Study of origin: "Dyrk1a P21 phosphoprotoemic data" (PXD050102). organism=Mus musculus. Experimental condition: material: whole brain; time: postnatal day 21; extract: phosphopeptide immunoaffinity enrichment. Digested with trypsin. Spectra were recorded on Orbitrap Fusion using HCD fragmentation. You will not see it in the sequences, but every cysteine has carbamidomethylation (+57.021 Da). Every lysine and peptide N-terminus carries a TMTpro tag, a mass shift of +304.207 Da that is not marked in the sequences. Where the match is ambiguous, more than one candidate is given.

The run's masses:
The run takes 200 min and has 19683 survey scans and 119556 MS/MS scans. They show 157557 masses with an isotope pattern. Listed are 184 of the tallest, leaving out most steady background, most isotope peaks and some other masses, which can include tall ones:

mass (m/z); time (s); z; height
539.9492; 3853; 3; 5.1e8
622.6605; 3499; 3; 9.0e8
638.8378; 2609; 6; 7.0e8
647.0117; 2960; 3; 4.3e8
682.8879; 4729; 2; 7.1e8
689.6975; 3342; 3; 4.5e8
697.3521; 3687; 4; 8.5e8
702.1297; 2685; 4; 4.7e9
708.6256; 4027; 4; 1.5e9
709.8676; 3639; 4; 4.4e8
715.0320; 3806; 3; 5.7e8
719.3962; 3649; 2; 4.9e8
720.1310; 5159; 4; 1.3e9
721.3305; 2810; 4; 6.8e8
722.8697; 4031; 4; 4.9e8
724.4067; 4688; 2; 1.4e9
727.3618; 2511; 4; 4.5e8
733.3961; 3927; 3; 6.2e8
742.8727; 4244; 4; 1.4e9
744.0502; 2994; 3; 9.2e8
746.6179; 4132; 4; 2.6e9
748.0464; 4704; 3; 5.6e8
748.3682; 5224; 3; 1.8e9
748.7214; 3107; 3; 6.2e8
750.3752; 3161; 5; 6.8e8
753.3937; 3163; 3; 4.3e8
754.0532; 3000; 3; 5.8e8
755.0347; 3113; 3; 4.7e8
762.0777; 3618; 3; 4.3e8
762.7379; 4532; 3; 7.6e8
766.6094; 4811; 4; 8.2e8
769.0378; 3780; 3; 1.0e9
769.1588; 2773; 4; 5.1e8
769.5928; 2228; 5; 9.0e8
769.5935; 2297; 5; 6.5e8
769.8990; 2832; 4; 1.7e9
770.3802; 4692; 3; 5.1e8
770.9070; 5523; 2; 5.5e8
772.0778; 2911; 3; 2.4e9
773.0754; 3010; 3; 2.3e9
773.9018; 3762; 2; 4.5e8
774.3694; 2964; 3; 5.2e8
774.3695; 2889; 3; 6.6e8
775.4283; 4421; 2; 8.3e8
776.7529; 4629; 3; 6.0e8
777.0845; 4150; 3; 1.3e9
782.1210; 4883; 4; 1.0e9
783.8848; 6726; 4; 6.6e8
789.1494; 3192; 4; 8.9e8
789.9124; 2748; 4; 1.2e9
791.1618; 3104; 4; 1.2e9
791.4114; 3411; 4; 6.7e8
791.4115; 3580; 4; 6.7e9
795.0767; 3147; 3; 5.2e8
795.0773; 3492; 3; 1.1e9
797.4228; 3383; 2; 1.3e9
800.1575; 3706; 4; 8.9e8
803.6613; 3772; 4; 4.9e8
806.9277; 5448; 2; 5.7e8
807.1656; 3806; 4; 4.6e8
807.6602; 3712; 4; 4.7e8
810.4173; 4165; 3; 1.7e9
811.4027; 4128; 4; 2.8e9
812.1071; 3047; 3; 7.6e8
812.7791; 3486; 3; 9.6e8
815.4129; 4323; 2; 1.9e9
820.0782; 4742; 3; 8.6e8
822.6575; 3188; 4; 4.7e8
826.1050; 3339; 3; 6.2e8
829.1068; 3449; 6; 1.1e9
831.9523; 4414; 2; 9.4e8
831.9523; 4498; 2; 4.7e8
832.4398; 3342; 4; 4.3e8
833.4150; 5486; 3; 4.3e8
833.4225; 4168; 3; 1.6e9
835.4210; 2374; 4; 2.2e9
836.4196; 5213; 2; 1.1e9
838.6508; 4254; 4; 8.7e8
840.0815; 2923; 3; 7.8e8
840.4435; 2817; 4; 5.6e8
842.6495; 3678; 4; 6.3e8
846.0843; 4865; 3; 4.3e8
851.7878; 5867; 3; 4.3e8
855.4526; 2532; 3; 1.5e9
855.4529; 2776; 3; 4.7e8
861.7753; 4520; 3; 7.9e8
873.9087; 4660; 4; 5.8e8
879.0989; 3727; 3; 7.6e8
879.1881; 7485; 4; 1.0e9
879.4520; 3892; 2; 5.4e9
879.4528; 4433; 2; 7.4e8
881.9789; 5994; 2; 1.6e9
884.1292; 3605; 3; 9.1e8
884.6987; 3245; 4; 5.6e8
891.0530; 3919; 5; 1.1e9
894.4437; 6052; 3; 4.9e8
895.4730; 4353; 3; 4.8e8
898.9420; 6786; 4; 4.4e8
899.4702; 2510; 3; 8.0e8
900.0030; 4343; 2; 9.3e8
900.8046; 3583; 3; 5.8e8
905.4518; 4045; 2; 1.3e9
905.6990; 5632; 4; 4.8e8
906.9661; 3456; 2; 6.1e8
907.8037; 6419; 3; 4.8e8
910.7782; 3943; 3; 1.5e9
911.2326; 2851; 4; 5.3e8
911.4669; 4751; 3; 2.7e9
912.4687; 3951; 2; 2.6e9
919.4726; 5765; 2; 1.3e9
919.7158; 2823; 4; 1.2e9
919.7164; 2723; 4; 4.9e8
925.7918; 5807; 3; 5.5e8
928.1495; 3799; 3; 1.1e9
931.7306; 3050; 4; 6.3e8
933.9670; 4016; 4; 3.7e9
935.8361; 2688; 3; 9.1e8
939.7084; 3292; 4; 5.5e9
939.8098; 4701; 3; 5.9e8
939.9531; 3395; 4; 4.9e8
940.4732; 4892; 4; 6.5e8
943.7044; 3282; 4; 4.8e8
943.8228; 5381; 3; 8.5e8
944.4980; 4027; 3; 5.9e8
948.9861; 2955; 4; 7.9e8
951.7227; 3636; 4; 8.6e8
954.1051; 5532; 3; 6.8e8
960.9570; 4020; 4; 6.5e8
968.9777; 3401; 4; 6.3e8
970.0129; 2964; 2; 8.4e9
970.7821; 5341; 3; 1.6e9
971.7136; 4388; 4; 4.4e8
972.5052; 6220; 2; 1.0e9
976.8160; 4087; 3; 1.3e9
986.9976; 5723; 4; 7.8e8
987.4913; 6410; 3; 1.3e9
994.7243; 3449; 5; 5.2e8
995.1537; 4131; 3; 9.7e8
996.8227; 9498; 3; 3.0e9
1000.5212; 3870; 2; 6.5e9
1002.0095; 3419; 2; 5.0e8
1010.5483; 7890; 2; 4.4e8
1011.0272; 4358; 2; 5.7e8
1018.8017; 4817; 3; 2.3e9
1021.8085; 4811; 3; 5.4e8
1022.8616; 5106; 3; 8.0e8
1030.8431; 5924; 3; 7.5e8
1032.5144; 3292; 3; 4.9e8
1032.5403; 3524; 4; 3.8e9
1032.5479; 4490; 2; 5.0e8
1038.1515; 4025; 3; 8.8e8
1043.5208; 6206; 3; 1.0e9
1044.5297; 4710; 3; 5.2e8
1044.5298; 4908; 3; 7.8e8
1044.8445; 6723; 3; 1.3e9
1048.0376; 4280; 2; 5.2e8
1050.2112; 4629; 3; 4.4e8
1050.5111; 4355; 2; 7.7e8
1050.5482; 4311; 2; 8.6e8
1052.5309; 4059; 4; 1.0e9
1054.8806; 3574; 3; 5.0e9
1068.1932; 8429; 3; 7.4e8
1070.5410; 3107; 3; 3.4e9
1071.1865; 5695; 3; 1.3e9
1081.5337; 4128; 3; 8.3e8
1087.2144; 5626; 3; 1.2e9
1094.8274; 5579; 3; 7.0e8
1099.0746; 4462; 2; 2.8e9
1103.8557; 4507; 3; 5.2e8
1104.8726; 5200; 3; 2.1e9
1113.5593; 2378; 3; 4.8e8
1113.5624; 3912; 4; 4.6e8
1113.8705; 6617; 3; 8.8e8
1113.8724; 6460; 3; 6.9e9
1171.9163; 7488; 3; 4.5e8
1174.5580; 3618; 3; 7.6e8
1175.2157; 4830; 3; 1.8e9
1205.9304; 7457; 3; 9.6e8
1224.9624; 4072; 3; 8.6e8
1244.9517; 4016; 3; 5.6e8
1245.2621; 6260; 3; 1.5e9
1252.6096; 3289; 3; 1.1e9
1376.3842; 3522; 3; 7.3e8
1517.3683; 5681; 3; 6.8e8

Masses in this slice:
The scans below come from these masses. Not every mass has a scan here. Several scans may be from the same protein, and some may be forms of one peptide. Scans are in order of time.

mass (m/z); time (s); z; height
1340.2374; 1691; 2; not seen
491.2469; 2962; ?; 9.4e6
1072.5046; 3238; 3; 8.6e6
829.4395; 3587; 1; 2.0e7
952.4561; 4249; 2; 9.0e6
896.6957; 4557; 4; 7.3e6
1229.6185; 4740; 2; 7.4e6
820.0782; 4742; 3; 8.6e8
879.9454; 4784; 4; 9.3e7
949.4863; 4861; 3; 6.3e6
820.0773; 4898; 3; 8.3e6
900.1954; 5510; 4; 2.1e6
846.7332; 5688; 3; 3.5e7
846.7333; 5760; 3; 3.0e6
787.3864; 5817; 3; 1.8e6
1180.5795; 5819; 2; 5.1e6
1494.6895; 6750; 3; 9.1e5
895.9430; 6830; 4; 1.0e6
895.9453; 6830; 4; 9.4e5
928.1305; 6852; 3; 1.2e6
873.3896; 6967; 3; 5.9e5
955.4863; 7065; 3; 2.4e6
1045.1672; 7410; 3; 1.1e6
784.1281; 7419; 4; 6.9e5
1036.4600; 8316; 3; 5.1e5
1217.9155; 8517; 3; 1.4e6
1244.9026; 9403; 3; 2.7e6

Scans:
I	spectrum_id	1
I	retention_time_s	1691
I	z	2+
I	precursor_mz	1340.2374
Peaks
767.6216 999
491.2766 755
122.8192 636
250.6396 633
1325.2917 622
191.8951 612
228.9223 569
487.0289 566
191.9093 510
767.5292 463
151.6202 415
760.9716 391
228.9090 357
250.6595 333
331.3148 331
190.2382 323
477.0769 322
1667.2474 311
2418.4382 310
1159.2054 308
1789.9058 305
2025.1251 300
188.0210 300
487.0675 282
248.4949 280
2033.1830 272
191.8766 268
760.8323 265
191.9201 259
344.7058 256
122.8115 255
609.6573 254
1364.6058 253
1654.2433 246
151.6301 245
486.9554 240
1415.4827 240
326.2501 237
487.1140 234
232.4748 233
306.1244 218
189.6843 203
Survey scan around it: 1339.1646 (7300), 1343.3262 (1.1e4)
Interpreted peaks: -
Ranked matches: no reliable match

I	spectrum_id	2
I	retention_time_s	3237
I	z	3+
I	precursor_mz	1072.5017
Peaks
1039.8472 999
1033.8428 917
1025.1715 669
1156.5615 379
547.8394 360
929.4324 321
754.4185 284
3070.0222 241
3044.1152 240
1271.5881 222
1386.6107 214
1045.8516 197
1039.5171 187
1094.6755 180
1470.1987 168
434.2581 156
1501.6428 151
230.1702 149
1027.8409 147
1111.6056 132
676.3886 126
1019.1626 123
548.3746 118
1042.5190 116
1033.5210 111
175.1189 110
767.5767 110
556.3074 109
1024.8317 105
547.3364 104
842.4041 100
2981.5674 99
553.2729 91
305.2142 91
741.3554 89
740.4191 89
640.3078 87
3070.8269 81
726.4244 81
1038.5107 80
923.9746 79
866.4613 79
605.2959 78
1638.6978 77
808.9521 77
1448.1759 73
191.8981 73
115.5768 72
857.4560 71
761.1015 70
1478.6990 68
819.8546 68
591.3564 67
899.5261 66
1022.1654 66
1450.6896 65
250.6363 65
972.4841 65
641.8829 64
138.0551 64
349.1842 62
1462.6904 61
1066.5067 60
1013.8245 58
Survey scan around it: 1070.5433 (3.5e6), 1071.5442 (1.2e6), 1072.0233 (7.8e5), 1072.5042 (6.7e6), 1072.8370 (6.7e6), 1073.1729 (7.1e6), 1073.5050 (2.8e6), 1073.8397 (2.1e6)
Interpreted peaks: 175.1189 y1+ +R; 349.1842 y3+ +SS; 553.2729 y5+ +GF; 640.3078 y6+ +S; 741.3554 y7+ +T; 842.4041 y8+ +T; 929.4324 y9+ +S; 1042.5190 y10+ +I; 1156.5615 y11+ +N; 1271.5881 y12+ +D; 1386.6107 y13+ +D; 1501.6428 y14+ +D; 1638.6978 y15+ +H; 819.8546 y15++; 434.2581 b1+ +E; 547.3364 b2+ +I; 1094.6755 b4+ +KD; 547.8394 b4++; 591.3564 b5++ +S; 641.8829 b6++ +T; 676.3886 b7-H3PO4++; 740.4191 b8-H3PO4++; 808.9521 b9-H3PO4++; 866.4613 b10-H3PO4++; 923.9746 b11-H3PO4++; 1038.5107 b13-H3PO4++; 1039.8472 prec-H3PO4+++; 1066.5067 prec-H2O+++; 305.2142 intact tag
Ranked matches: {"EIKDSTS(ph)QHDDDNISTTSGFSSR": "fairly confident", "EIKDST(ph)SQHDDDNISTTSGFSSR": "doubtful"}
The peaks do not settle the modification site.
Source protein: Nuclear pore complex protein Nup153 (Nup153, E9Q3G8)

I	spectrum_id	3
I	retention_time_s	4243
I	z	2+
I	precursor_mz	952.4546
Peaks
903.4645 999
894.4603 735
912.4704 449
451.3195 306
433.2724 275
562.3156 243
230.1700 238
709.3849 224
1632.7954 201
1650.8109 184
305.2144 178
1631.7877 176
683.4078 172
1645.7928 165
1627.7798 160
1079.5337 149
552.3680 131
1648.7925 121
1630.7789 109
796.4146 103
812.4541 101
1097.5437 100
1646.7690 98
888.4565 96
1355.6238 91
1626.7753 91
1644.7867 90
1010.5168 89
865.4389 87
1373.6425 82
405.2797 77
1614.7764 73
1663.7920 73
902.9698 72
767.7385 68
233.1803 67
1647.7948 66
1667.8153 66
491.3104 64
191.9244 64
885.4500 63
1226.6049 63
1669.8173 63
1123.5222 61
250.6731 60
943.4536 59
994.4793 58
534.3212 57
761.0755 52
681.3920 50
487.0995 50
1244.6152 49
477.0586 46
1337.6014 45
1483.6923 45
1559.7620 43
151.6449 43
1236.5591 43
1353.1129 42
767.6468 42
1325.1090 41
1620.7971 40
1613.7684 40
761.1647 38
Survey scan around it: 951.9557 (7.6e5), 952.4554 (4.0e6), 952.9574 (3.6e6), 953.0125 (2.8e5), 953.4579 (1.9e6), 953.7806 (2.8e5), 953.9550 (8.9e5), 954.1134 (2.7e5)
Interpreted peaks: 451.3195 y1+ +K; 552.3680 y2+ +T; 683.4078 y3+ +M; 812.4541 y4+ +E; 433.2724 b1+ +Q; 562.3156 b2+ +E; 709.3849 b3+ +F; 796.4146 b4+ +S; 1010.5168 y6-H3PO4+; 1097.5437 y7-H3PO4+; 1244.6152 y8-H3PO4+; 865.4389 b5-H3PO4+; 994.4793 b6-H3PO4+; 1123.5222 b7-H3PO4+; 405.2797 a1+; 534.3212 a2+; 681.3920 a3+; 903.4645 prec-H3PO4++; 943.4536 prec-H2O++; 305.2144 intact tag
Ranked matches: {"QEFSS(ph)EEMTK": "confident"}
Source protein: Vascular cell adhesion protein 1 (Vcam1, P29533)

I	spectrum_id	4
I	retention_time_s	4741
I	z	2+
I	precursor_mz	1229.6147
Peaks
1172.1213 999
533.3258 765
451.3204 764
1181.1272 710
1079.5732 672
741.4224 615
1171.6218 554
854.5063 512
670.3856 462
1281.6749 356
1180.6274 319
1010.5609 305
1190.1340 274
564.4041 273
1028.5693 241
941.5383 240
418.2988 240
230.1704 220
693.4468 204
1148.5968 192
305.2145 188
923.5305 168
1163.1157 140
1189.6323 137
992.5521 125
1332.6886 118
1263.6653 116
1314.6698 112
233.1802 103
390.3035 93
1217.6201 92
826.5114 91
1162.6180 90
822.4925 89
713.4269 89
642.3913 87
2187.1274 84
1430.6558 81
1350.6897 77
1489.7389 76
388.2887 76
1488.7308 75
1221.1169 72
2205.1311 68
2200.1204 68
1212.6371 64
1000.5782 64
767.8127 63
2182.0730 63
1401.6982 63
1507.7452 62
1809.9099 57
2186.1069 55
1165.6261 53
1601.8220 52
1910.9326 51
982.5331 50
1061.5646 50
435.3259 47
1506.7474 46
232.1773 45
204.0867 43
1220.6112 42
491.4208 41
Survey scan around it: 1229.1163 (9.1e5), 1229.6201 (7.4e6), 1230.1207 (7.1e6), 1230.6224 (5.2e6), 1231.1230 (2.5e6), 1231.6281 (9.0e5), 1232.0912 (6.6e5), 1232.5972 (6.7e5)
Interpreted peaks: 451.3204 y1+ +K; 564.4041 y2+ +I; 693.4468 y3+ +E; 822.4925 y4+ +E; 1079.5732 y6+ +PC; 1430.6558 y9+ +PSS(ph); 418.2988 b1+ +L; 533.3258 b2+ +D; 670.3856 b3+ +H; 741.4224 b4+ +A; 854.5063 b5+ +L; 941.5383 b6+ +S; 1028.5693 b7+ +S; 1061.5646 y6-H2O+; 1148.5968 y7-H3PO4+; 1332.6886 y9-H3PO4+; 1506.7474 y11-H3PO4+; 923.5305 b6-H2O+; 1010.5609 b7-H2O+; 1281.6749 b10-H3PO4+; 390.3035 a1+; 642.3913 a3+; 713.4269 a4+; 826.5114 a5+; 1000.5782 a7+; 1180.6274 prec-H3PO4++; 1220.6112 prec-H2O++; 305.2145 intact tag; 1181.1272 prec-H3PO4++ iso1; 1221.1169 prec-H2O++ iso1; 1507.7452 y11-H3PO4+ iso1
Ranked matches: {"LDHALSSPSS(ph)PCEEIK": "confident"}
Source protein: Phytanoyl-CoA hydroxylase-interacting protein-like (Phyhipl, Q8BGT8)

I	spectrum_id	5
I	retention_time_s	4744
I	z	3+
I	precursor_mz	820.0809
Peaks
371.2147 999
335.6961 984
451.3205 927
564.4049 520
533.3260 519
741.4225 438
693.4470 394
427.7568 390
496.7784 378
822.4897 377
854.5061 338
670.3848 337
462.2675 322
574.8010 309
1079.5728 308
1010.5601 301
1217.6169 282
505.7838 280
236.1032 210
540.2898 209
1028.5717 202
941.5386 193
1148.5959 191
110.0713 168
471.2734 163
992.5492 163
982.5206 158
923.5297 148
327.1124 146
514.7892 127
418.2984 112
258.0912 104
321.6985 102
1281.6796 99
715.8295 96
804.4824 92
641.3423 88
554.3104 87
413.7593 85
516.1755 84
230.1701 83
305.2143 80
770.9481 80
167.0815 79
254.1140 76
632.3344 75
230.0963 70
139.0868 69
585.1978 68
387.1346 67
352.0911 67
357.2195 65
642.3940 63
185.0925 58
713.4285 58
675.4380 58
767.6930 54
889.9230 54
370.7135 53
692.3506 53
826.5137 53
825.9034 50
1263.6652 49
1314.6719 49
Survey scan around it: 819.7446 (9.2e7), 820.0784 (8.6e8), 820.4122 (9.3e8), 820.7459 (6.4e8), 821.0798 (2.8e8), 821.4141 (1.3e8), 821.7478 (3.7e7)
The same neutral mass as scan 4, in a different charge state and at about the same time. Shared peaks include that scan's b5+, b6+, b7+, y1+, y2+, y3+, y4+ and y6+.
Interpreted peaks: 451.3205 y1+ +K; 564.4049 y2+ +I; 693.4470 y3+ +E; 822.4897 y4+ +E; 982.5206 y5+ +C; 1079.5728 y6+ +P; 540.2898 y6++; 715.8295 y9++ +PSS(ph); 418.2984 b1+ +L; 533.3260 b2+ +D; 670.3848 b3+ +H; 335.6961 b3++; 741.4225 b4+ +A; 371.2147 b4++; 854.5061 b5+ +L; 427.7568 b5++; 941.5386 b6+ +S; 471.2734 b6++; 1028.5717 b7+ +S; 514.7892 b7++; 675.4380 y3-H2O+; 804.4824 y4-H2O+; 1148.5959 y7-H3PO4+; 574.8010 y7-H3PO4++; 923.5297 b6-H2O+; 462.2675 b6-H2O++; 1010.5601 b7-H2O+; 505.7838 b7-H2O++; 554.3104 b8-H2O++; 1281.6796 b10-H3PO4+; 641.3423 b10-H3PO4++; 642.3940 a3+; 713.4285 a4+; 826.5137 a5+; 167.0815 internal SP-H2O; 185.0925 internal SP; 230.0963 internal PC-CO; 258.0912 internal PC; 352.0911 internal PSS(ph); 387.1346 internal PCE; 516.1755 internal PCEE; 110.0713 imm(H); 305.2143 intact tag
Ranked matches: {"LDHALSSPSS(ph)PCEEIK": "fairly confident"}
Source protein: Phytanoyl-CoA hydroxylase-interacting protein-like (Phyhipl, Q8BGT8)

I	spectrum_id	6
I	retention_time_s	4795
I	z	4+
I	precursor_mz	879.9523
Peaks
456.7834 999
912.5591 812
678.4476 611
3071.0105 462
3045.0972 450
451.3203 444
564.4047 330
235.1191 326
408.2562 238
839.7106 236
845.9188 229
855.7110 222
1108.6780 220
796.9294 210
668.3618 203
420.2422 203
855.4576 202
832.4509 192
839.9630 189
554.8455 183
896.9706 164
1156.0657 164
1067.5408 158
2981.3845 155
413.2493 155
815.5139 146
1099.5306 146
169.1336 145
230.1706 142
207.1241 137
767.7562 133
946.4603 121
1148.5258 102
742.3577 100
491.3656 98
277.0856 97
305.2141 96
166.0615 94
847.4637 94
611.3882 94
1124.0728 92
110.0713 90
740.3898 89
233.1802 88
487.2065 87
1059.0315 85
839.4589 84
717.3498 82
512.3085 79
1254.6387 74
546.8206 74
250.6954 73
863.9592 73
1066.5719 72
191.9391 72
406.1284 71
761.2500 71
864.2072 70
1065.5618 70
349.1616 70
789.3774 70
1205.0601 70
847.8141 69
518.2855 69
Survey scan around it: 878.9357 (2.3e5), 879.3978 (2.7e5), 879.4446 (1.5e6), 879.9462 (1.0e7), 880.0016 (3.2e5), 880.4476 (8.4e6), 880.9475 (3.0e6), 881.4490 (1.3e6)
Interpreted peaks: 451.3203 y1+ +K; 564.4047 y2+ +I; 678.4476 y3+ +N; 815.5139 y4+ +H; 408.2562 y4++; 912.5591 y5+ +P; 456.7834 y5++; 1108.6780 y7+ +PV; 554.8455 y7++; 611.3882 y8++ +L; 420.2422 b1+ +D; 512.3085 b4++ +GNK; 717.3498 b7++ +S(ph)QD; 789.3774 b9++ +SG; 845.9188 b10++ +I; 1148.5258 b15++; 1205.0601 b16++ +L; 546.8206 b5-H3PO4++; 668.3618 b7-H3PO4++; 740.3898 b9-H3PO4++; 796.9294 b10-H3PO4++; 832.4509 b11-H3PO4++; 896.9706 b12-H3PO4++; 1099.5306 b15-H3PO4++; 1156.0657 b16-H3PO4++; 855.4576 prec-H3PO4++++; 863.9592 prec-CH4SO++++; 207.1241 internal PH-CO; 235.1191 internal PH; 277.0856 internal EM(ox); 349.1616 internal PHN; 406.1284 internal EM(ox)E; 110.0713 imm(H); 305.2141 intact tag; 855.7110 prec-H3PO4++++ iso1; 864.2072 prec-CH4SO++++ iso1
Ranked matches: {"DGNKS(ph)QDSGIAEM(ox)EELPVPHNIK": "confident"}
Source protein: Phytanoyl-CoA hydroxylase-interacting protein-like (Phyhipl, Q8BGT8)

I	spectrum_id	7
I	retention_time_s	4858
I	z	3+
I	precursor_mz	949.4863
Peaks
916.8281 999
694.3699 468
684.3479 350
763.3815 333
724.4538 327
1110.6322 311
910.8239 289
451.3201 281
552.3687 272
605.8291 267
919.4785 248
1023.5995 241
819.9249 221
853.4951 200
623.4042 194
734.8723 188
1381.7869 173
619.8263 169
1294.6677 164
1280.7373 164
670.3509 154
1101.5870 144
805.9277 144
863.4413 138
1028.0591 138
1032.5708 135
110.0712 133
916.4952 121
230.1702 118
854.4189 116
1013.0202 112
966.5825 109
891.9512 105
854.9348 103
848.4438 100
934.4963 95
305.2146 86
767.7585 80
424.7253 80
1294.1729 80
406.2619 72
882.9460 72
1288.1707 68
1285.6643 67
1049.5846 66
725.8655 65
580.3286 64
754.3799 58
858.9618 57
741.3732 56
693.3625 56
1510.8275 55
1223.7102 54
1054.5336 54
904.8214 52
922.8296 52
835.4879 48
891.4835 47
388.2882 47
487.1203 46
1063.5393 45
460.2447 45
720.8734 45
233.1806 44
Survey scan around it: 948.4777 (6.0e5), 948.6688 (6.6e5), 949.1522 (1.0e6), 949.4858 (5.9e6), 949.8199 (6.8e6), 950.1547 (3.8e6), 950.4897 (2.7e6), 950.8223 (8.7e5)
Interpreted peaks: 451.3201 y1+ +K; 552.3687 y2+ +T; 623.4042 y3+ +A; 724.4538 y4+ +T; 853.4951 y5+ +E; 966.5825 y6+ +L; 1023.5995 y7+ +G; 1110.6322 y8+ +S; 1223.7102 y9+ +L; 1280.7373 y10+ +G; 1381.7869 y11+ +T; 1510.8275 y12+ +E; 406.2619 b1+ +T; 580.3286 b3+ +SS; 694.3699 b4+ +N; 848.4438 b6+ +PG; 919.4785 b7+ +A; 1032.5708 b8+ +L; 835.4879 y5-H2O+; 858.9618 y14-H3PO4++; 1028.0591 y18-H3PO4++; 1101.5870 b9-H3PO4+; 619.8263 b10-H3PO4++; 684.3479 b11-H3PO4++; 734.8723 b12-H3PO4++; 763.3815 b13-H3PO4++; 819.9249 b14-H3PO4++; 863.4413 b15-H3PO4++; 891.9512 b16-H3PO4++; 1013.0202 b18-H3PO4++; 1063.5393 b19-H3PO4++; 891.4835 a7+; 916.8281 prec-H3PO4+++; 110.0712 imm(H); 305.2146 intact tag
Ranked matches: {"TSSNPGALS(ph)HETGLSGLETATK": "confident"}
Source protein: Oxidation resistance protein 1 (Oxr1, Q4KMM3)

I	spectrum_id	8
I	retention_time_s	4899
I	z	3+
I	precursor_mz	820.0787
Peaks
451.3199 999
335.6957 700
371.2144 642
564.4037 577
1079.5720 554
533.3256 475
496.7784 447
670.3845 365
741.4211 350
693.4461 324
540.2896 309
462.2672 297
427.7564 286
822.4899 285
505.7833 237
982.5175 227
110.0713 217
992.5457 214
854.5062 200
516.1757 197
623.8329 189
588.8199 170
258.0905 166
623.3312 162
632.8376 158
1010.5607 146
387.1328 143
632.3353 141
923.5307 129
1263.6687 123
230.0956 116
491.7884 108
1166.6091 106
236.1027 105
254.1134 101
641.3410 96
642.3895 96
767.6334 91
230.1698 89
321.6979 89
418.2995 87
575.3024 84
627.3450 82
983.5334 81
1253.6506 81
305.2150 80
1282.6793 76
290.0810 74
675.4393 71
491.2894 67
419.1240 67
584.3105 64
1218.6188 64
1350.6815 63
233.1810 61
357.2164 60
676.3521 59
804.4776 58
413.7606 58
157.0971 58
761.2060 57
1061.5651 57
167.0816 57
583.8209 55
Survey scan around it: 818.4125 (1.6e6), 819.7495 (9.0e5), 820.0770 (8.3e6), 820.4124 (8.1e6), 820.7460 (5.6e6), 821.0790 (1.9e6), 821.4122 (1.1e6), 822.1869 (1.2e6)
The same neutral mass as scan 4, in a different charge state, but 3 min later. A modification may sit on another residue here, which would move the fragments between the two sites. Recurring here: that scan's b3+, b4+, b5+, y1+, y2+, y3+, y4+ and y6+.
Interpreted peaks: 451.3199 y1+ +K; 564.4037 y2+ +I; 693.4461 y3+ +E; 822.4899 y4+ +E; 982.5175 y5+ +C; 1079.5720 y6+ +P; 540.2896 y6++; 1166.6091 y7+ +S; 1350.6815 y9+ +PS; 418.2995 b1+ +L; 533.3256 b2+ +D; 670.3845 b3+ +H; 335.6957 b3++; 741.4211 b4+ +A; 371.2144 b4++; 854.5062 b5+ +L; 427.7564 b5++; 675.4393 y3-H2O+; 804.4776 y4-H2O+; 1061.5651 y6-H2O+; 923.5307 b6-H3PO4+; 462.2672 b6-H3PO4++; 1010.5607 b7-H3PO4+; 505.7833 b7-H3PO4++; 641.3410 b10-H3PO4++; 642.3895 a3+; 230.0956 internal PC-CO; 258.0905 internal PC; 290.0810 internal CE; 387.1328 internal PCE; 419.1240 internal CEE; 516.1757 internal PCEE; 110.0713 imm(H); 305.2150 intact tag
Ranked matches: {"LDHALS(ph)SPSSPCEEIK": "fairly confident", "LDHALSS(ph)PSSPCEEIK": "doubtful"}
The peaks do not settle the modification site.
Source protein: Phytanoyl-CoA hydroxylase-interacting protein-like (Phyhipl, Q8BGT8)

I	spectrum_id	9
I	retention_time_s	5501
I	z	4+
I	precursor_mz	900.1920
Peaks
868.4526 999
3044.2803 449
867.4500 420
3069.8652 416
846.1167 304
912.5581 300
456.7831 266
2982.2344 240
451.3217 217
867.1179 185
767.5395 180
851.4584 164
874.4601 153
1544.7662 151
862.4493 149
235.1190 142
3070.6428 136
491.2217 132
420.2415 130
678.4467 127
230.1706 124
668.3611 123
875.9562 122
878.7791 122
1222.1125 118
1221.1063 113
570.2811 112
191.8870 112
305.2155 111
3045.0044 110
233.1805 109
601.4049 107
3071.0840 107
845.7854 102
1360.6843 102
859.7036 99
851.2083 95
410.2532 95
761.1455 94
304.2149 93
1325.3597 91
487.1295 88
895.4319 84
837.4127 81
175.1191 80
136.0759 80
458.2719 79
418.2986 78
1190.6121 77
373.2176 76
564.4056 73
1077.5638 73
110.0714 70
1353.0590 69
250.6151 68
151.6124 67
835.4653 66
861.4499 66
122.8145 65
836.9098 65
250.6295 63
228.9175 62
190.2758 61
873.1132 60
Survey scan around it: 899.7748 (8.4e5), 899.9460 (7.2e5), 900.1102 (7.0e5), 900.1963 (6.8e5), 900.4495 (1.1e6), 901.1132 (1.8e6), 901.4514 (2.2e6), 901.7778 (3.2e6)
Interpreted peaks: 451.3217 y1+ +K; 564.4056 y2+ +I; 678.4467 y3+ +N; 912.5581 y5+ +PH; 456.7831 y5++; 420.2415 b1+ +D; 1190.6121 b5+; 668.3611 b7-H3PO4++; 836.9098 b10-H3PO4++; 110.0714 imm(H); 305.2155 intact tag; 837.4127 b10-H3PO4++ iso1
Ranked matches: {"DGNKS(ph)QDS(ph)GIAEM(ox)EELPVPHNIK via the M+1 peak": "fairly confident"}
Source protein: Phytanoyl-CoA hydroxylase-interacting protein-like (Phyhipl, Q8BGT8)

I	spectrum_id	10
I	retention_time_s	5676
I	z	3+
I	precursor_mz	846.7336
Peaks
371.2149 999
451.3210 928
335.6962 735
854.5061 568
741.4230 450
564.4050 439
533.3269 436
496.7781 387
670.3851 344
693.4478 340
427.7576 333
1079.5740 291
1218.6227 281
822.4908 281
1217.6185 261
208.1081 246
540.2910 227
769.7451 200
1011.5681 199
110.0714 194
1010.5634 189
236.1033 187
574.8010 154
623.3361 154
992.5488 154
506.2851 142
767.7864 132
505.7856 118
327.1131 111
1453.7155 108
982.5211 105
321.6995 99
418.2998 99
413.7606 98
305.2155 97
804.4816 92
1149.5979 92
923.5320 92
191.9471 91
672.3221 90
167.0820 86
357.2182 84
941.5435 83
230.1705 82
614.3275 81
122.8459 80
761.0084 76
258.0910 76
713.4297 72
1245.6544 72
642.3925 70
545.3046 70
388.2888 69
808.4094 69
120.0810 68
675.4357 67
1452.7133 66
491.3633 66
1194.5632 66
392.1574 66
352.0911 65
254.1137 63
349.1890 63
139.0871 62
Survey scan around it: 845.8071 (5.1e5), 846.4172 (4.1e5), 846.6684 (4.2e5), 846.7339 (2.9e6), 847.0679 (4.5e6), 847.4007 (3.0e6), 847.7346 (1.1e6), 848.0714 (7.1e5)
Compared with scan 5, this peptide measures about 79.96 Da heavier. Shared peaks include that scan's b6+, y1+, y2+, y3+, y4+, y5+, y6+ and y6++.
Interpreted peaks: 451.3210 y1+ +K; 564.4050 y2+ +I; 693.4478 y3+ +E; 822.4908 y4+ +E; 982.5211 y5+ +C; 1079.5740 y6+ +P; 540.2910 y6++; 418.2998 b1+ +L; 533.3269 b2+ +D; 670.3851 b3+ +H; 335.6962 b3++; 741.4230 b4+ +A; 371.2149 b4++; 854.5061 b5+ +L; 427.7576 b5++; 941.5435 b6+ +S; 675.4357 y3-H2O+; 804.4816 y4-H2O+; 574.8010 y7-H3PO4++; 923.5320 b6-H2O+; 1010.5634 b7-H3PO4+; 505.7856 b7-H3PO4++; 642.3925 a3+; 713.4297 a4+; 258.0910 internal PC; 352.0911 internal SS(ph)P; 110.0714 imm(H); 305.2155 intact tag; 506.2851 b7-H3PO4++ iso1; 1011.5681 b7-H3PO4+ iso1
Ranked matches: {"LDHALSS(ph)PSS(ph)PCEEIK": "fairly confident", "LDHALSS(ph)PS(ph)SPCEEIK": "doubtful"}
The peaks do not settle the modification site.
Source protein: Phytanoyl-CoA hydroxylase-interacting protein-like (Phyhipl, Q8BGT8)

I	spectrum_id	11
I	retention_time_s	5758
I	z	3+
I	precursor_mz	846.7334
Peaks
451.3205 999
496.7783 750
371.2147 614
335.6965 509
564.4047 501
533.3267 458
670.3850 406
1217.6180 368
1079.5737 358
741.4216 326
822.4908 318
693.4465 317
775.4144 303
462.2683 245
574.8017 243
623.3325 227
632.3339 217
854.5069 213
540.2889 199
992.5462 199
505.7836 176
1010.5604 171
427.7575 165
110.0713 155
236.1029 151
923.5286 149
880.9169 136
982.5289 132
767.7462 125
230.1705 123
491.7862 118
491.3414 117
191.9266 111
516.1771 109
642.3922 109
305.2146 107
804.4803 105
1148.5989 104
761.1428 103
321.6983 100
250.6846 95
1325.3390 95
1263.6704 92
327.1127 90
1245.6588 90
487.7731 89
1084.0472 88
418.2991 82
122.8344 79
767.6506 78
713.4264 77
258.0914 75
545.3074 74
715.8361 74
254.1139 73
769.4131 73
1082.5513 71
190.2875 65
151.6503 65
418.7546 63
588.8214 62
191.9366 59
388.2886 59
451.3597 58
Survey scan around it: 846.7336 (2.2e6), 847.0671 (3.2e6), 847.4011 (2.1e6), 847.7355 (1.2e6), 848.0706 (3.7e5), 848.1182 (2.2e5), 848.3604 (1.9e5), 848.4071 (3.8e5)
The same precursor as scan 10. A modification may sit on another residue here, which would move the fragments between the two sites. The peaks in common include that scan's b5++, y1+, y2+, y3+, y4+, y5+, y6+ and y6++.
Interpreted peaks: 451.3205 y1+ +K; 564.4047 y2+ +I; 693.4465 y3+ +E; 822.4908 y4+ +E; 982.5289 y5+ +C; 1079.5737 y6+ +P; 540.2889 y6++; 715.8361 y9++ +PSS(ph); 418.2991 b1+ +L; 533.3267 b2+ +D; 670.3850 b3+ +H; 335.6965 b3++; 741.4216 b4+ +A; 371.2147 b4++; 854.5069 b5+ +L; 427.7575 b5++; 804.4803 y4-H2O+; 1148.5989 y7-H3PO4+; 574.8017 y7-H3PO4++; 418.7546 b5-H2O++; 923.5286 b6-H3PO4+; 462.2683 b6-H3PO4++; 1010.5604 b7-H3PO4+; 505.7836 b7-H3PO4++; 642.3922 a3+; 713.4264 a4+; 258.0914 internal PC; 516.1771 internal PCEE; 110.0713 imm(H); 305.2146 intact tag
Ranked matches: {"LDHALS(ph)SPSS(ph)PCEEIK": "leaning", "LDHALSS(ph)PSS(ph)PCEEIK": "doubtful"}
The peaks do not settle the modification site.
Source protein: Phytanoyl-CoA hydroxylase-interacting protein-like (Phyhipl, Q8BGT8)

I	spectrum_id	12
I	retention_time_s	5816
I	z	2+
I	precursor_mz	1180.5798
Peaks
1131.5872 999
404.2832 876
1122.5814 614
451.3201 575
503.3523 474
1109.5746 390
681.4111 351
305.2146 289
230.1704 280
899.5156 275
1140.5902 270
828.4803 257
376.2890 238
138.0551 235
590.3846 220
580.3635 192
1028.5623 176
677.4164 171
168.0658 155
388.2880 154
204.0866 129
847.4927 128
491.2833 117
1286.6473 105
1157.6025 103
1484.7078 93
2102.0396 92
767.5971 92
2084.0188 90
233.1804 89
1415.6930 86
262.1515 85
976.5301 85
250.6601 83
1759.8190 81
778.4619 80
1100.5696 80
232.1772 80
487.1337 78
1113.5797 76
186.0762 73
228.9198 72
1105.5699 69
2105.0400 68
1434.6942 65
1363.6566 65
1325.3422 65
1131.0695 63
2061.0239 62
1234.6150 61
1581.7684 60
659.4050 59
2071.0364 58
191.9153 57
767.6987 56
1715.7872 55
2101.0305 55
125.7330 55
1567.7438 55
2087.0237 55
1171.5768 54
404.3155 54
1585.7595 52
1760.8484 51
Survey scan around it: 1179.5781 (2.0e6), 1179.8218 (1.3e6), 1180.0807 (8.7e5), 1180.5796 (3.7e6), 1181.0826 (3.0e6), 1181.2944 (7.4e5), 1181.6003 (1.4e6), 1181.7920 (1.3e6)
Interpreted peaks: 451.3201 y1+ +K; 580.3635 y2+ +E; 681.4111 y3+ +T; 828.4803 y4+ +F; 899.5156 y5+ +A; 1028.5623 y6+ +E; 1157.6025 y7+ +E; 1286.6473 y8+ +E; 1415.6930 y9+ +E; 404.2832 b1+ +V; 503.3523 b2+ +V; 590.3846 b3+ +S; 677.4164 b4+ +S; 778.4619 b5+ +T; 1484.7078 y10-H3PO4+; 1585.7595 y11-H3PO4+; 1759.8190 y13-H3PO4+; 659.4050 b4-H2O+; 847.4927 b6-H3PO4+; 976.5301 b7-H3PO4+; 1105.5699 b8-H3PO4+; 1234.6150 b9-H3PO4+; 1363.6566 b10-H3PO4+; 1434.6942 b11-H3PO4+; 1581.7684 b12-H3PO4+; 376.2890 a1+; 1131.5872 prec-H3PO4++; 1171.5768 prec-H2O++; 305.2146 intact tag
Ranked matches: {"VVSSTS(ph)EEEEAFTEK": "confident"}
Source protein: Oxidation resistance protein 1 (Oxr1, Q4KMM3)

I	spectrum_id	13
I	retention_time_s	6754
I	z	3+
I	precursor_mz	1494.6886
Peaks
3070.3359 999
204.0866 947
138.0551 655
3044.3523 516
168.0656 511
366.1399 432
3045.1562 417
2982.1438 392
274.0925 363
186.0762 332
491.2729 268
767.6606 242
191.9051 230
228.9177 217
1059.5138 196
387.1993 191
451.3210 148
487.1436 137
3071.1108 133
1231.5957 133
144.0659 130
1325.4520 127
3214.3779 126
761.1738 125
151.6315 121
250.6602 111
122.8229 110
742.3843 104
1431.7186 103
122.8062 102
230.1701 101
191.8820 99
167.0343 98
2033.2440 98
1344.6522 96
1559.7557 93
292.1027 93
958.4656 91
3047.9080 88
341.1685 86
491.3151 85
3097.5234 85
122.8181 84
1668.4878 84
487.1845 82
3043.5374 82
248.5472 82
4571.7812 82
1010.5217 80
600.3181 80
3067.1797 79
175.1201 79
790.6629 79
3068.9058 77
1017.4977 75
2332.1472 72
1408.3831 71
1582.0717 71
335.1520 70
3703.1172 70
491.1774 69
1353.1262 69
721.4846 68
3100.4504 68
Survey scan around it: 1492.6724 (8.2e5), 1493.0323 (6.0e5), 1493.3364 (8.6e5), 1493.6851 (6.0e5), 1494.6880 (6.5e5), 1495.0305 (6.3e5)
Interpreted peaks: 175.1201 y1+ +R; 387.1993 y3+ +PD; 600.3181 y5+ +NV; 742.3843 y7+ +AA; 958.4656 y9+ +SE; 1059.5138 y10+ +T; 1231.5957 y12+ +TA; 1431.7186 y14+ +SL; 1559.7557 y15+ +Q; 2332.1472 y22-H2O+; 3100.4504 y29-H2O+; 1017.4977 b13-H3PO4++
Ranked matches: {"QEKSS(ph)DAS(ph)SESVQTVSQM(ox)EVQSLTATSEAANVPDR via the M+1 peak": "doubtful", "QEKS(ph)S(ph)DASSESVQTVSQM(ox)EVQSLTATSEAANVPDR via the M+1 peak": "doubtful", "QEKSS(ph)DASS(ph)ESVQTVSQM(ox)EVQSLTATSEAANVPDR via the M+1 peak": "doubtful", "QEKSS(ph)DASSES(ph)VQTVSQM(ox)EVQSLTATSEAANVPDR via the M+1 peak": "doubtful"}
The peaks do not settle the modification site.
Source protein: Oxidation resistance protein 1 (Oxr1, Q4KMM3), if the peptide is right

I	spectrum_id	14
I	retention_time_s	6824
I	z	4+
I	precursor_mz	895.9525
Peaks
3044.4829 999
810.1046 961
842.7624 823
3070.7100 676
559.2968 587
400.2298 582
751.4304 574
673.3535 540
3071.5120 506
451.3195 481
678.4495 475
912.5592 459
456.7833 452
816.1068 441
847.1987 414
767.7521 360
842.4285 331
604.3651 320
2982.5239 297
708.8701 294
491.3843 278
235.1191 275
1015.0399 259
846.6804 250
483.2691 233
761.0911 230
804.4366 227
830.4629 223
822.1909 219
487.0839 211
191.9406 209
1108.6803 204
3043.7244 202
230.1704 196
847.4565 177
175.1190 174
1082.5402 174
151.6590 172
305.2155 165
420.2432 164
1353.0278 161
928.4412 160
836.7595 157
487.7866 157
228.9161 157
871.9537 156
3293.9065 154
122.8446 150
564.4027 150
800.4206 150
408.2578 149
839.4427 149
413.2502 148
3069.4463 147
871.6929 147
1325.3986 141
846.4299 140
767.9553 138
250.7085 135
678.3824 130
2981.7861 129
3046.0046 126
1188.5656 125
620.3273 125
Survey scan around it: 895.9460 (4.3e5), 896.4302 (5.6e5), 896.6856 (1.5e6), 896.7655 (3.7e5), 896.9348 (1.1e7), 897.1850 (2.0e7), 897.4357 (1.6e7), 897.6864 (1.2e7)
Compared with scan 6, the neutral mass is about 64.00 Da heavier. Recurring here: that scan's b1+, y1+, y2+, y3+, y4++, y5+, y5++ and y7+.
Interpreted peaks: 451.3195 y1+ +K; 564.4027 y2+ +I; 678.4495 y3+ +N; 408.2578 y4++ +H; 912.5592 y5+ +P; 456.7833 y5++; 1108.6803 y7+ +PV; 420.2432 b1+ +D; 305.2155 intact tag
Ranked matches: {"DGNKS(ph)QDS(ph)GIAEMEELPVPHNIK": "fairly confident"}
Source protein: Phytanoyl-CoA hydroxylase-interacting protein-like (Phyhipl, Q8BGT8)

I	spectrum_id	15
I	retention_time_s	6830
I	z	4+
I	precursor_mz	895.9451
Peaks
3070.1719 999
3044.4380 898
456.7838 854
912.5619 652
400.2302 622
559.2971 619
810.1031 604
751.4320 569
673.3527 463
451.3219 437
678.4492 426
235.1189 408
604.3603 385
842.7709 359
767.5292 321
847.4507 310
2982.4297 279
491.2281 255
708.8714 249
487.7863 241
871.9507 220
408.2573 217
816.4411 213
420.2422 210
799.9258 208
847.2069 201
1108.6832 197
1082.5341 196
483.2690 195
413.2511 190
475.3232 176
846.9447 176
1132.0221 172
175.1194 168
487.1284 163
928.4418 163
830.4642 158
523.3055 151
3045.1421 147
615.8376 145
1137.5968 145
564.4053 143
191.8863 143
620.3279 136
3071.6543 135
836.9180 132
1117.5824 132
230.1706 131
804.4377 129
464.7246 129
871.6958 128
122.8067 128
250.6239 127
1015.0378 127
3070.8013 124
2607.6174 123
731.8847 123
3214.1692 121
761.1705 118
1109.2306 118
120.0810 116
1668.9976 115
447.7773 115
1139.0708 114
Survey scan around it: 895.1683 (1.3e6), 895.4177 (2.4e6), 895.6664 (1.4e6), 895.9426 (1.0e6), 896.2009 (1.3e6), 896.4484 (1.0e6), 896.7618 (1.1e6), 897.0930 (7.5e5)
The same precursor as scan 14 and at about the same time. Recurring here: that scan's b1+, y1+, y2+, y3+, y4++, y5+, y5++ and y7+.
Interpreted peaks: 451.3219 y1+ +K; 564.4053 y2+ +I; 678.4492 y3+ +N; 408.2573 y4++ +H; 912.5619 y5+ +P; 456.7838 y5++; 1108.6832 y7+ +PV; 420.2422 b1+ +D; 836.9180 b10-H3PO4++
Ranked matches: {"DGNKS(ph)QDS(ph)GIAEMEELPVPHNIK": "fairly confident"}
Source protein: Phytanoyl-CoA hydroxylase-interacting protein-like (Phyhipl, Q8BGT8)

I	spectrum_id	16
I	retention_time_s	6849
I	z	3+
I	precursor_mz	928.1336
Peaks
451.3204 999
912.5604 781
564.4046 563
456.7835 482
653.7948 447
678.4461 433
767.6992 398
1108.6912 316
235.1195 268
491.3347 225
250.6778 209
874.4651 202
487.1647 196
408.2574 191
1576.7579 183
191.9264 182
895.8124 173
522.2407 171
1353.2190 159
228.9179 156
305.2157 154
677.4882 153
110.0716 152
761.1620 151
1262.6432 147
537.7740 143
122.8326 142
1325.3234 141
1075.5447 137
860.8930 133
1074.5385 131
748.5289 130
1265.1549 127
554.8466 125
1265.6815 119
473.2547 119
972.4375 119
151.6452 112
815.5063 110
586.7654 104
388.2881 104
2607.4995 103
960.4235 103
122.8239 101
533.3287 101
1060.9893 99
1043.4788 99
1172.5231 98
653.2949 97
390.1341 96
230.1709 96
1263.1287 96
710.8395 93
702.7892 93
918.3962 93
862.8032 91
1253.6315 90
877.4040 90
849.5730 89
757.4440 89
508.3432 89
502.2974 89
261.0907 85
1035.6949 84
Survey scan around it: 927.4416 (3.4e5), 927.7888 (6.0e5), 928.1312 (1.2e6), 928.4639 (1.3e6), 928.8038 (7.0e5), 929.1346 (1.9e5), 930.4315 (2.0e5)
Relative to scan 15, the neutral mass is about 798.37 Da lighter. Shared peaks include scan 15's y1+, y2+, y3+, y4++, y5+, y5++ and y7+.
Interpreted peaks: 451.3204 y1+ +K; 564.4046 y2+ +I; 678.4461 y3+ +N; 815.5063 y4+ +H; 408.2574 y4++; 912.5604 y5+ +P; 456.7835 y5++; 1108.6912 y7+ +PV; 554.8466 y7++; 972.4375 b6+; 1043.4788 b7+ +A; 1172.5231 b8+ +E; 502.2974 b2-H3PO4+; 874.4651 b6-H3PO4+; 1074.5385 b8-H3PO4+; 1576.7579 b12-H3PO4+; 235.1195 internal PH; 261.0907 internal EM; 390.1341 internal EME; 110.0716 imm(H); 305.2157 intact tag; 1075.5447 b8-H3PO4+ iso1
Ranked matches: {"S(ph)QDSGIAEMEELPVPHNIK": "fairly confident"}
Source protein: Phytanoyl-CoA hydroxylase-interacting protein-like (Phyhipl, Q8BGT8)

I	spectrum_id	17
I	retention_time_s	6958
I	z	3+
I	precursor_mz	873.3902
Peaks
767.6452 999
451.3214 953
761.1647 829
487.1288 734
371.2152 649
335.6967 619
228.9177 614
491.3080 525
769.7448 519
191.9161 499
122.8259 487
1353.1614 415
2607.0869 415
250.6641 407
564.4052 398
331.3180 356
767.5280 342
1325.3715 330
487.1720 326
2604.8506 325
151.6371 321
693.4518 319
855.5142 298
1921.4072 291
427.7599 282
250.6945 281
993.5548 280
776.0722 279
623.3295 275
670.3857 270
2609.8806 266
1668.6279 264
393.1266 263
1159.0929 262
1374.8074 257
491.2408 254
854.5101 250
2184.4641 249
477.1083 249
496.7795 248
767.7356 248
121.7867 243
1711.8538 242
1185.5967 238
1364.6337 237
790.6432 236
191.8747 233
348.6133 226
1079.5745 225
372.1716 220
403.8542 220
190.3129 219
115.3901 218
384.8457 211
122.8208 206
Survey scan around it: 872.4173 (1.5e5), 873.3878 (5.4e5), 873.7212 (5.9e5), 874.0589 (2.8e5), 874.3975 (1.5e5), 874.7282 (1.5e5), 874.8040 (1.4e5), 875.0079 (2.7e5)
Interpreted peaks: 451.3214 y1+ +K; 564.4052 y2+ +I; 693.4518 y3+ +E; 1079.5745 y6+ +PCE; 670.3857 b3+ +LDH; 335.6967 b3++; 371.2152 b4++ +A; 854.5101 b5+ +L; 427.7599 b5++
Ranked matches: {"LDHALSS(ph)PS(ph)S(ph)PCEEIK": "tentative", "LDHALS(ph)S(ph)PSS(ph)PCEEIK": "doubtful", "LDHALS(ph)S(ph)PS(ph)SPCEEIK": "doubtful", "LDHALS(ph)SPS(ph)S(ph)PCEEIK": "doubtful"}
The peaks do not settle the modification site.
Source protein: Phytanoyl-CoA hydroxylase-interacting protein-like (Phyhipl, Q8BGT8)

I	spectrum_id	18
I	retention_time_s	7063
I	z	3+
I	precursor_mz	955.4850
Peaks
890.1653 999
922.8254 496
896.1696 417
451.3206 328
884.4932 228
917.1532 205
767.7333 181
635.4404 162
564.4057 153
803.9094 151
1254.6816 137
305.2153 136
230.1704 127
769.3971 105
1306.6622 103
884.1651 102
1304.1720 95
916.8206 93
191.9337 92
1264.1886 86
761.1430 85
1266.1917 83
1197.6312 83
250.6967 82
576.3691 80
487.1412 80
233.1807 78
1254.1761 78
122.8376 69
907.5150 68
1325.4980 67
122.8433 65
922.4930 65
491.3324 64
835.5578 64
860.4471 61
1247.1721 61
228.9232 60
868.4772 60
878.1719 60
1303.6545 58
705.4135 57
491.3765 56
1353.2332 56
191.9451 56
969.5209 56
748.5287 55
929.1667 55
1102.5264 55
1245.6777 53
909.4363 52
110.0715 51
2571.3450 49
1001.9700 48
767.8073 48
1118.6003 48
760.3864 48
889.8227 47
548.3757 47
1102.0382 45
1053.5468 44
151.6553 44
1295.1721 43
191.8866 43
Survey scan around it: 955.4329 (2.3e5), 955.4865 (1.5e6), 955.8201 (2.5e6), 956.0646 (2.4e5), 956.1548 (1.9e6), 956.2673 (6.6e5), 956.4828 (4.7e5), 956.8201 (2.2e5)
Interpreted peaks: 451.3206 y1+ +K; 564.4057 y2+ +L; 635.4404 y3+ +A; 748.5287 y4+ +I; 835.5578 y5+ +S; 576.3691 b3+ +GTI; 705.4135 b4+ +E; 868.4772 b5+ +Y; 969.5209 b6+ +T; 1197.6312 b8+ +VE; 769.3971 b11-H3PO4++; 909.4363 b13-H3PO4++; 1102.0382 b17-H3PO4++; 548.3757 a3+; 922.8254 prec-H3PO4+++; 305.2153 intact tag
Ranked matches: {"GTIEYTVES(ph)RDS(ph)LNSIALK": "confident"}
Source protein: Oxidation resistance protein 1 (Oxr1, Q4KMM3)

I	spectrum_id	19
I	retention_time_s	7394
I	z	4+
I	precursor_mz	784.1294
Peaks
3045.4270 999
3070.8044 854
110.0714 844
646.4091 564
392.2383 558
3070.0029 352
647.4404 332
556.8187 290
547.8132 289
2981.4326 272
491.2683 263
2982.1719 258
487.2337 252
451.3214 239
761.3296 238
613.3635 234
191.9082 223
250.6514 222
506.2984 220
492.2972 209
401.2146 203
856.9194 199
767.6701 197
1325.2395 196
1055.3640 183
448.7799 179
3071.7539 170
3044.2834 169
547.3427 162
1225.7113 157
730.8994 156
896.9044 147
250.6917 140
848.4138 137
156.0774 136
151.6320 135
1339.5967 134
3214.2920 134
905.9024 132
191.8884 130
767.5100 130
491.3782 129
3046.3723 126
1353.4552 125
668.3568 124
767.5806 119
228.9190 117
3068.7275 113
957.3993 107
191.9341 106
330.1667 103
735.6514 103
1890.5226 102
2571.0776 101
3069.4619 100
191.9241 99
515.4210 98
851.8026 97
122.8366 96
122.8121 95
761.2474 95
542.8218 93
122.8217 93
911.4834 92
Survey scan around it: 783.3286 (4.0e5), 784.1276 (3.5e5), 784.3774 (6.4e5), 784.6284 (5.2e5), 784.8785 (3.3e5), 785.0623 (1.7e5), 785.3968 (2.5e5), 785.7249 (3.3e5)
Interpreted peaks: 401.2146 y3+ +PER; 547.3427 b2+ +EL; 646.4091 b3+ +V; 392.2383 b4++ +H; 448.7799 b5++ +L; 492.2972 b6++ +S; 556.8187 b7++ +E; 1225.7113 b8+ +L; 613.3635 b8++; 1055.3640 y9-H3PO4+; 905.9024 y16-H3PO4++; 547.8132 b7-H2O++; 330.1667 internal LSE; 506.2984 internal PPTPL; 110.0714 imm(H)
Ranked matches: {"ELVHLSELPPTPLHISEDS(ph)SS(ph)PER": "doubtful", "ELVHLSELPPTPLHISEDSS(ph)S(ph)PER": "doubtful", "ELVHLSELPPTPLHIS(ph)EDSSS(ph)PER": "doubtful", "ELVHLSELPPTPLHISEDS(ph)S(ph)SPER": "doubtful"}
The peaks do not settle the modification site.
Source protein: NAD-dependent protein deacetylase sirtuin-1 (Sirt1, Q923E4), if the peptide is right

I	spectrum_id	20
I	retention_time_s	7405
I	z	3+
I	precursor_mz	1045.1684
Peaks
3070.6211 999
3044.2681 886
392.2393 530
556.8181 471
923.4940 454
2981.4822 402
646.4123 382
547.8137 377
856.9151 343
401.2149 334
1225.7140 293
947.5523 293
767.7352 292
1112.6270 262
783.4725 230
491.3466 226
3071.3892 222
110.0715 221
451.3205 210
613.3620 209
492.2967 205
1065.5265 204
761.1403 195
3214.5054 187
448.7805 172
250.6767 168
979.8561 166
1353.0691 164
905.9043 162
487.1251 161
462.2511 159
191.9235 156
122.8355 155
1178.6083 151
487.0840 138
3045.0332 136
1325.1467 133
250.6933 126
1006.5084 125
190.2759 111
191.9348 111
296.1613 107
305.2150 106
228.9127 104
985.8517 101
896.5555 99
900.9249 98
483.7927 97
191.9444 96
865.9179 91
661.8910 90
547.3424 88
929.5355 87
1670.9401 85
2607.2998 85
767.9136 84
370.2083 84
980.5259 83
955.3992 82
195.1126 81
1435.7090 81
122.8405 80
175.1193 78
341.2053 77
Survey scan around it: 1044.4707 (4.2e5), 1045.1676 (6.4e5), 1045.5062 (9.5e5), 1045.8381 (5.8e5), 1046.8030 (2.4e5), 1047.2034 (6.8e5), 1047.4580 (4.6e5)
Interpreted peaks: 175.1193 y1+ +R; 401.2149 y3+ +PE; 547.3424 b2+ +EL; 646.4123 b3+ +V; 783.4725 b4+ +H; 392.2393 b4++; 896.5555 b5+ +L; 448.7805 b5++; 492.2967 b6++ +S; 1112.6270 b7+ +E; 556.8181 b7++; 1225.7140 b8+ +L; 613.3620 b8++; 661.8910 b9++ +P; 905.9043 y16-H3PO4++; 547.8137 b7-H2O++; 296.1613 internal PPT; 110.0715 imm(H); 305.2150 intact tag
Ranked matches: {"ELVHLSELPPTPLHISEDS(ph)SS(ph)PER": "doubtful", "ELVHLSELPPTPLHIS(ph)EDSSS(ph)PER": "doubtful", "ELVHLSELPPTPLHISEDSS(ph)S(ph)PER": "doubtful", "ELVHLSELPPTPLHIS(ph)EDS(ph)SSPER": "doubtful"}
The peaks do not settle the modification site.
Source protein: NAD-dependent protein deacetylase sirtuin-1 (Sirt1, Q923E4), if the peptide is right

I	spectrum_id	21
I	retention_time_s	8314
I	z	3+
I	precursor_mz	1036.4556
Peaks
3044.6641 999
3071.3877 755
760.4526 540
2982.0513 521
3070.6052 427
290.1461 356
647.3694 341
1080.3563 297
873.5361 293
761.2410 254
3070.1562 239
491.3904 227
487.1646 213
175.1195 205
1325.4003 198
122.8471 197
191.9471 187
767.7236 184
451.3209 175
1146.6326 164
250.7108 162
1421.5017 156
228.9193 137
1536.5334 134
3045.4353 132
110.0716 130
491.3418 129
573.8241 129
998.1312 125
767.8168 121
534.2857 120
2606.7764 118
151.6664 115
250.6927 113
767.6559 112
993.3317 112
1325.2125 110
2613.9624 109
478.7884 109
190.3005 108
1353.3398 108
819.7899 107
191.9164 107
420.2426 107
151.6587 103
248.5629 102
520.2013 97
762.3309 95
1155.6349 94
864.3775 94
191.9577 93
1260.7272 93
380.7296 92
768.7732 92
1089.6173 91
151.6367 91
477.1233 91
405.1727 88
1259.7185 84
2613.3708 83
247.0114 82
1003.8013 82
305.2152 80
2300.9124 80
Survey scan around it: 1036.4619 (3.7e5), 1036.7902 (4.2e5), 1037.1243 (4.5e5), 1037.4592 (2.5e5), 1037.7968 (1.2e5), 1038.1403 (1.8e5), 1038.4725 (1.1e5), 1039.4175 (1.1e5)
Interpreted peaks: 175.1195 y1+ +R; 290.1461 y2+ +D; 405.1727 y3+ +D; 520.2013 y4+ +D; 420.2426 b1+ +D; 534.2857 b2+ +N; 647.3694 b3+ +L; 760.4526 b4+ +L; 873.5361 b5+ +L; 1089.6173 b7+ +TD; 1146.6326 b8+ +G; 1259.7185 b9+ +L; 993.3317 y8-H3PO4+; 1080.3563 y9-H3PO4+; 1421.5017 y12-H3PO4+; 110.0716 imm(H); 305.2152 intact tag; 1260.7272 b9+ iso1
Ranked matches: {"DNLLLTDGLLTNGFHSCES(ph)DDDDR via the M+1 peak": "fairly confident", "DNLLLTDGLLTNGFHS(ph)CESDDDDR via the M+1 peak": "doubtful"}
The peaks do not settle the modification site.
Source protein: NAD-dependent protein deacetylase sirtuin-1 (Sirt1, Q923E4)

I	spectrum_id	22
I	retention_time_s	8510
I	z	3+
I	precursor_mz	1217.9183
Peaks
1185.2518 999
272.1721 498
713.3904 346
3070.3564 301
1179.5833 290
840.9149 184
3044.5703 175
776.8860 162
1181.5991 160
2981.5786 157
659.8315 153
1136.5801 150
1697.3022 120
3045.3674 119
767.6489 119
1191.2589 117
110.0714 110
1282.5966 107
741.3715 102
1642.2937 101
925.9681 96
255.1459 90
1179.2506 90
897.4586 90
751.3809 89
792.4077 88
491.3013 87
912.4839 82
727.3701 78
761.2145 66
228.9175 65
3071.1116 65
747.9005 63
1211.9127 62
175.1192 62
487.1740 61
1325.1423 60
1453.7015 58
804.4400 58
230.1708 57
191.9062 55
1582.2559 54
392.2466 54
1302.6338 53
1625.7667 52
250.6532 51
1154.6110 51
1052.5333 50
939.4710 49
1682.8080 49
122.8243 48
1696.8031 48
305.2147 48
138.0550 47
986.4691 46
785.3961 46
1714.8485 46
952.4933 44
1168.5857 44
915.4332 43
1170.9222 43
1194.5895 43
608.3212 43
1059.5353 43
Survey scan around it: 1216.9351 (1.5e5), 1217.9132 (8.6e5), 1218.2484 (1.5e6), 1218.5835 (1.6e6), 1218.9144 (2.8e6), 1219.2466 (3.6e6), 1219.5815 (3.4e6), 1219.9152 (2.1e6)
Interpreted peaks: 175.1192 y1+ +R; 272.1721 y2+ +P; 1059.5353 y9+; 608.3212 y10++ +R; 713.3904 y12++ +PI; 392.2466 b1+ +S; 751.3809 b4+ +TEE; 1282.5966 b9+; 255.1459 y2-NH3+; 912.4839 y8-H2O+; 747.9005 y13-H3PO4++; 804.4400 y14-H3PO4++; 1136.5801 y20-H3PO4++; 1185.2518 prec-H3PO4+++; 1211.9127 prec-H2O+++; 305.2147 intact tag
Ranked matches: {"STEESLSEDAFTESELS(ph)PIREELLSSEPR": "fairly confident"}
Source protein: Oxidation resistance protein 1 (Oxr1, Q4KMM3)

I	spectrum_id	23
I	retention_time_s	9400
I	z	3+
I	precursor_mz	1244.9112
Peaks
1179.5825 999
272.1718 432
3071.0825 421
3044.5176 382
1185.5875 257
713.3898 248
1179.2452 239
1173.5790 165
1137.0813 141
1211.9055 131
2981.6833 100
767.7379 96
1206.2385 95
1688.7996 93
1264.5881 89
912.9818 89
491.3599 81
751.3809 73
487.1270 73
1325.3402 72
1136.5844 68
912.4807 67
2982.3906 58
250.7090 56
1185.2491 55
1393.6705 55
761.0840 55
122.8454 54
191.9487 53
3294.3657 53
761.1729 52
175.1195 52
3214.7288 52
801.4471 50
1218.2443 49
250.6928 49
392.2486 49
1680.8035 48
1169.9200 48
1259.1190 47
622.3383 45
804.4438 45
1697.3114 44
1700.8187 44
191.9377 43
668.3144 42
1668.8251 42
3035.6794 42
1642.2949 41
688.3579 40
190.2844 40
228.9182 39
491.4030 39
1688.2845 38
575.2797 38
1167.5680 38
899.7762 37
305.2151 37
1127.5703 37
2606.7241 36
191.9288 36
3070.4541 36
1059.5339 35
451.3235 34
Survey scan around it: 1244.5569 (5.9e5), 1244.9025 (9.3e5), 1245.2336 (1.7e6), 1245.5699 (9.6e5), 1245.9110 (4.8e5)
Interpreted peaks: 175.1195 y1+ +R; 272.1718 y2+ +P; 575.2797 y5+ +SSE; 688.3579 y6+ +L; 801.4471 y7+ +L; 1059.5339 y9+ +EE; 713.3898 y12++ +PIR; 392.2486 b1+ +S; 622.3383 b3+ +TE; 751.3809 b4+ +E; 912.4807 y8-H2O+; 804.4438 y14-H3PO4++; 1136.5844 y20-H3PO4++; 1264.5881 b9-H3PO4+; 1211.9055 prec-H3PO4+++; 305.2151 intact tag; 1137.0813 y20-H3PO4++ iso1
Ranked matches: {"STEES(ph)LSEDAFTESELS(ph)PIREELLSSEPR via the M+1 peak": "leaning", "STEESLS(ph)EDAFTESELS(ph)PIREELLSSEPR via the M+1 peak": "doubtful"}
The peaks do not settle the modification site.
Source protein: Oxidation resistance protein 1 (Oxr1, Q4KMM3)

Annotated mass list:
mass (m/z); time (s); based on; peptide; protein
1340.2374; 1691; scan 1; no label; -
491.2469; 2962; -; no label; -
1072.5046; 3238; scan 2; EIKDSTS(ph)QHDDDNISTTSGFSSR (site uncertain); Nup153
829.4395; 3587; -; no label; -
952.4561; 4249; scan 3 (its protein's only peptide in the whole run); QEFSS(ph)EEMTK; Vcam1 (rests on one peptide)
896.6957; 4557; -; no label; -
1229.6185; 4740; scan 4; LDHALSSPSS(ph)PCEEIK; Phyhipl
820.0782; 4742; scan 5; LDHALSSPSS(ph)PCEEIK; Phyhipl
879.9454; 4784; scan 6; DGNKS(ph)QDSGIAEM(ox)EELPVPHNIK; Phyhipl
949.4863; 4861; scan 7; TSSNPGALS(ph)HETGLSGLETATK; Oxr1
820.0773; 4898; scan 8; LDHALS(ph)SPSSPCEEIK (site uncertain); Phyhipl
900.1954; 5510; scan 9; DGNKS(ph)QDS(ph)GIAEM(ox)EELPVPHNIK via the M+1 peak; Phyhipl
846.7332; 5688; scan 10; LDHALSS(ph)PSS(ph)PCEEIK (site uncertain); Phyhipl
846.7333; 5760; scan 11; LDHALS(ph)SPSS(ph)PCEEIK (site uncertain); Phyhipl
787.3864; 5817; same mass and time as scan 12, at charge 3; VVSSTS(ph)EEEEAFTEK; Oxr1
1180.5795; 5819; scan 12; VVSSTS(ph)EEEEAFTEK; Oxr1
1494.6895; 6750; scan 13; QEKSS(ph)DAS(ph)SESVQTVSQM(ox)EVQSLTATSEAANVPDR via the M+1 peak (only a guess); Oxr1, if the peptide is right
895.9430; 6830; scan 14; DGNKS(ph)QDS(ph)GIAEMEELPVPHNIK; Phyhipl
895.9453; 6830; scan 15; DGNKS(ph)QDS(ph)GIAEMEELPVPHNIK; Phyhipl
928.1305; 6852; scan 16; S(ph)QDSGIAEMEELPVPHNIK; Phyhipl
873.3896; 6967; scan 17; LDHALSS(ph)PS(ph)S(ph)PCEEIK (site uncertain); Phyhipl
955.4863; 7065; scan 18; GTIEYTVES(ph)RDS(ph)LNSIALK; Oxr1
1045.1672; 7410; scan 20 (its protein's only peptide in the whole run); ELVHLSELPPTPLHISEDS(ph)SS(ph)PER (only a guess); Sirt1, if the peptide is right (rests on one peptide)
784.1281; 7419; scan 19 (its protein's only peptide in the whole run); ELVHLSELPPTPLHISEDS(ph)SS(ph)PER (only a guess); Sirt1, if the peptide is right (rests on one peptide)
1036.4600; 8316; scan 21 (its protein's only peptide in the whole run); DNLLLTDGLLTNGFHSCES(ph)DDDDR via the M+1 peak (site uncertain); Sirt1 (rests on one peptide)
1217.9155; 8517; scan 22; STEESLSEDAFTESELS(ph)PIREELLSSEPR; Oxr1
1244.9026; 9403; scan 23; STEES(ph)LSEDAFTESELS(ph)PIREELLSSEPR via the M+1 peak (site uncertain); Oxr1

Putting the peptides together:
- Scans 4, 5, 6, 8, 9, 10, 11, 14, 15, 16 and 17: 3 peptides of Phytanoyl-CoA hydroxylase-interacting protein-like (Phyhipl, Q8BGT8). These scans cover residues 6-21 and 34-56 of its 375 residues.
- Scans 7, 12, 18, 22 and 23: 4 peptides of Oxidation resistance protein 1 (Oxr1, Q4KMM3). These scans cover residues 96-114, 199-213, 330-358 and 394-415 of its 866 residues. Scan 13 may belong here too.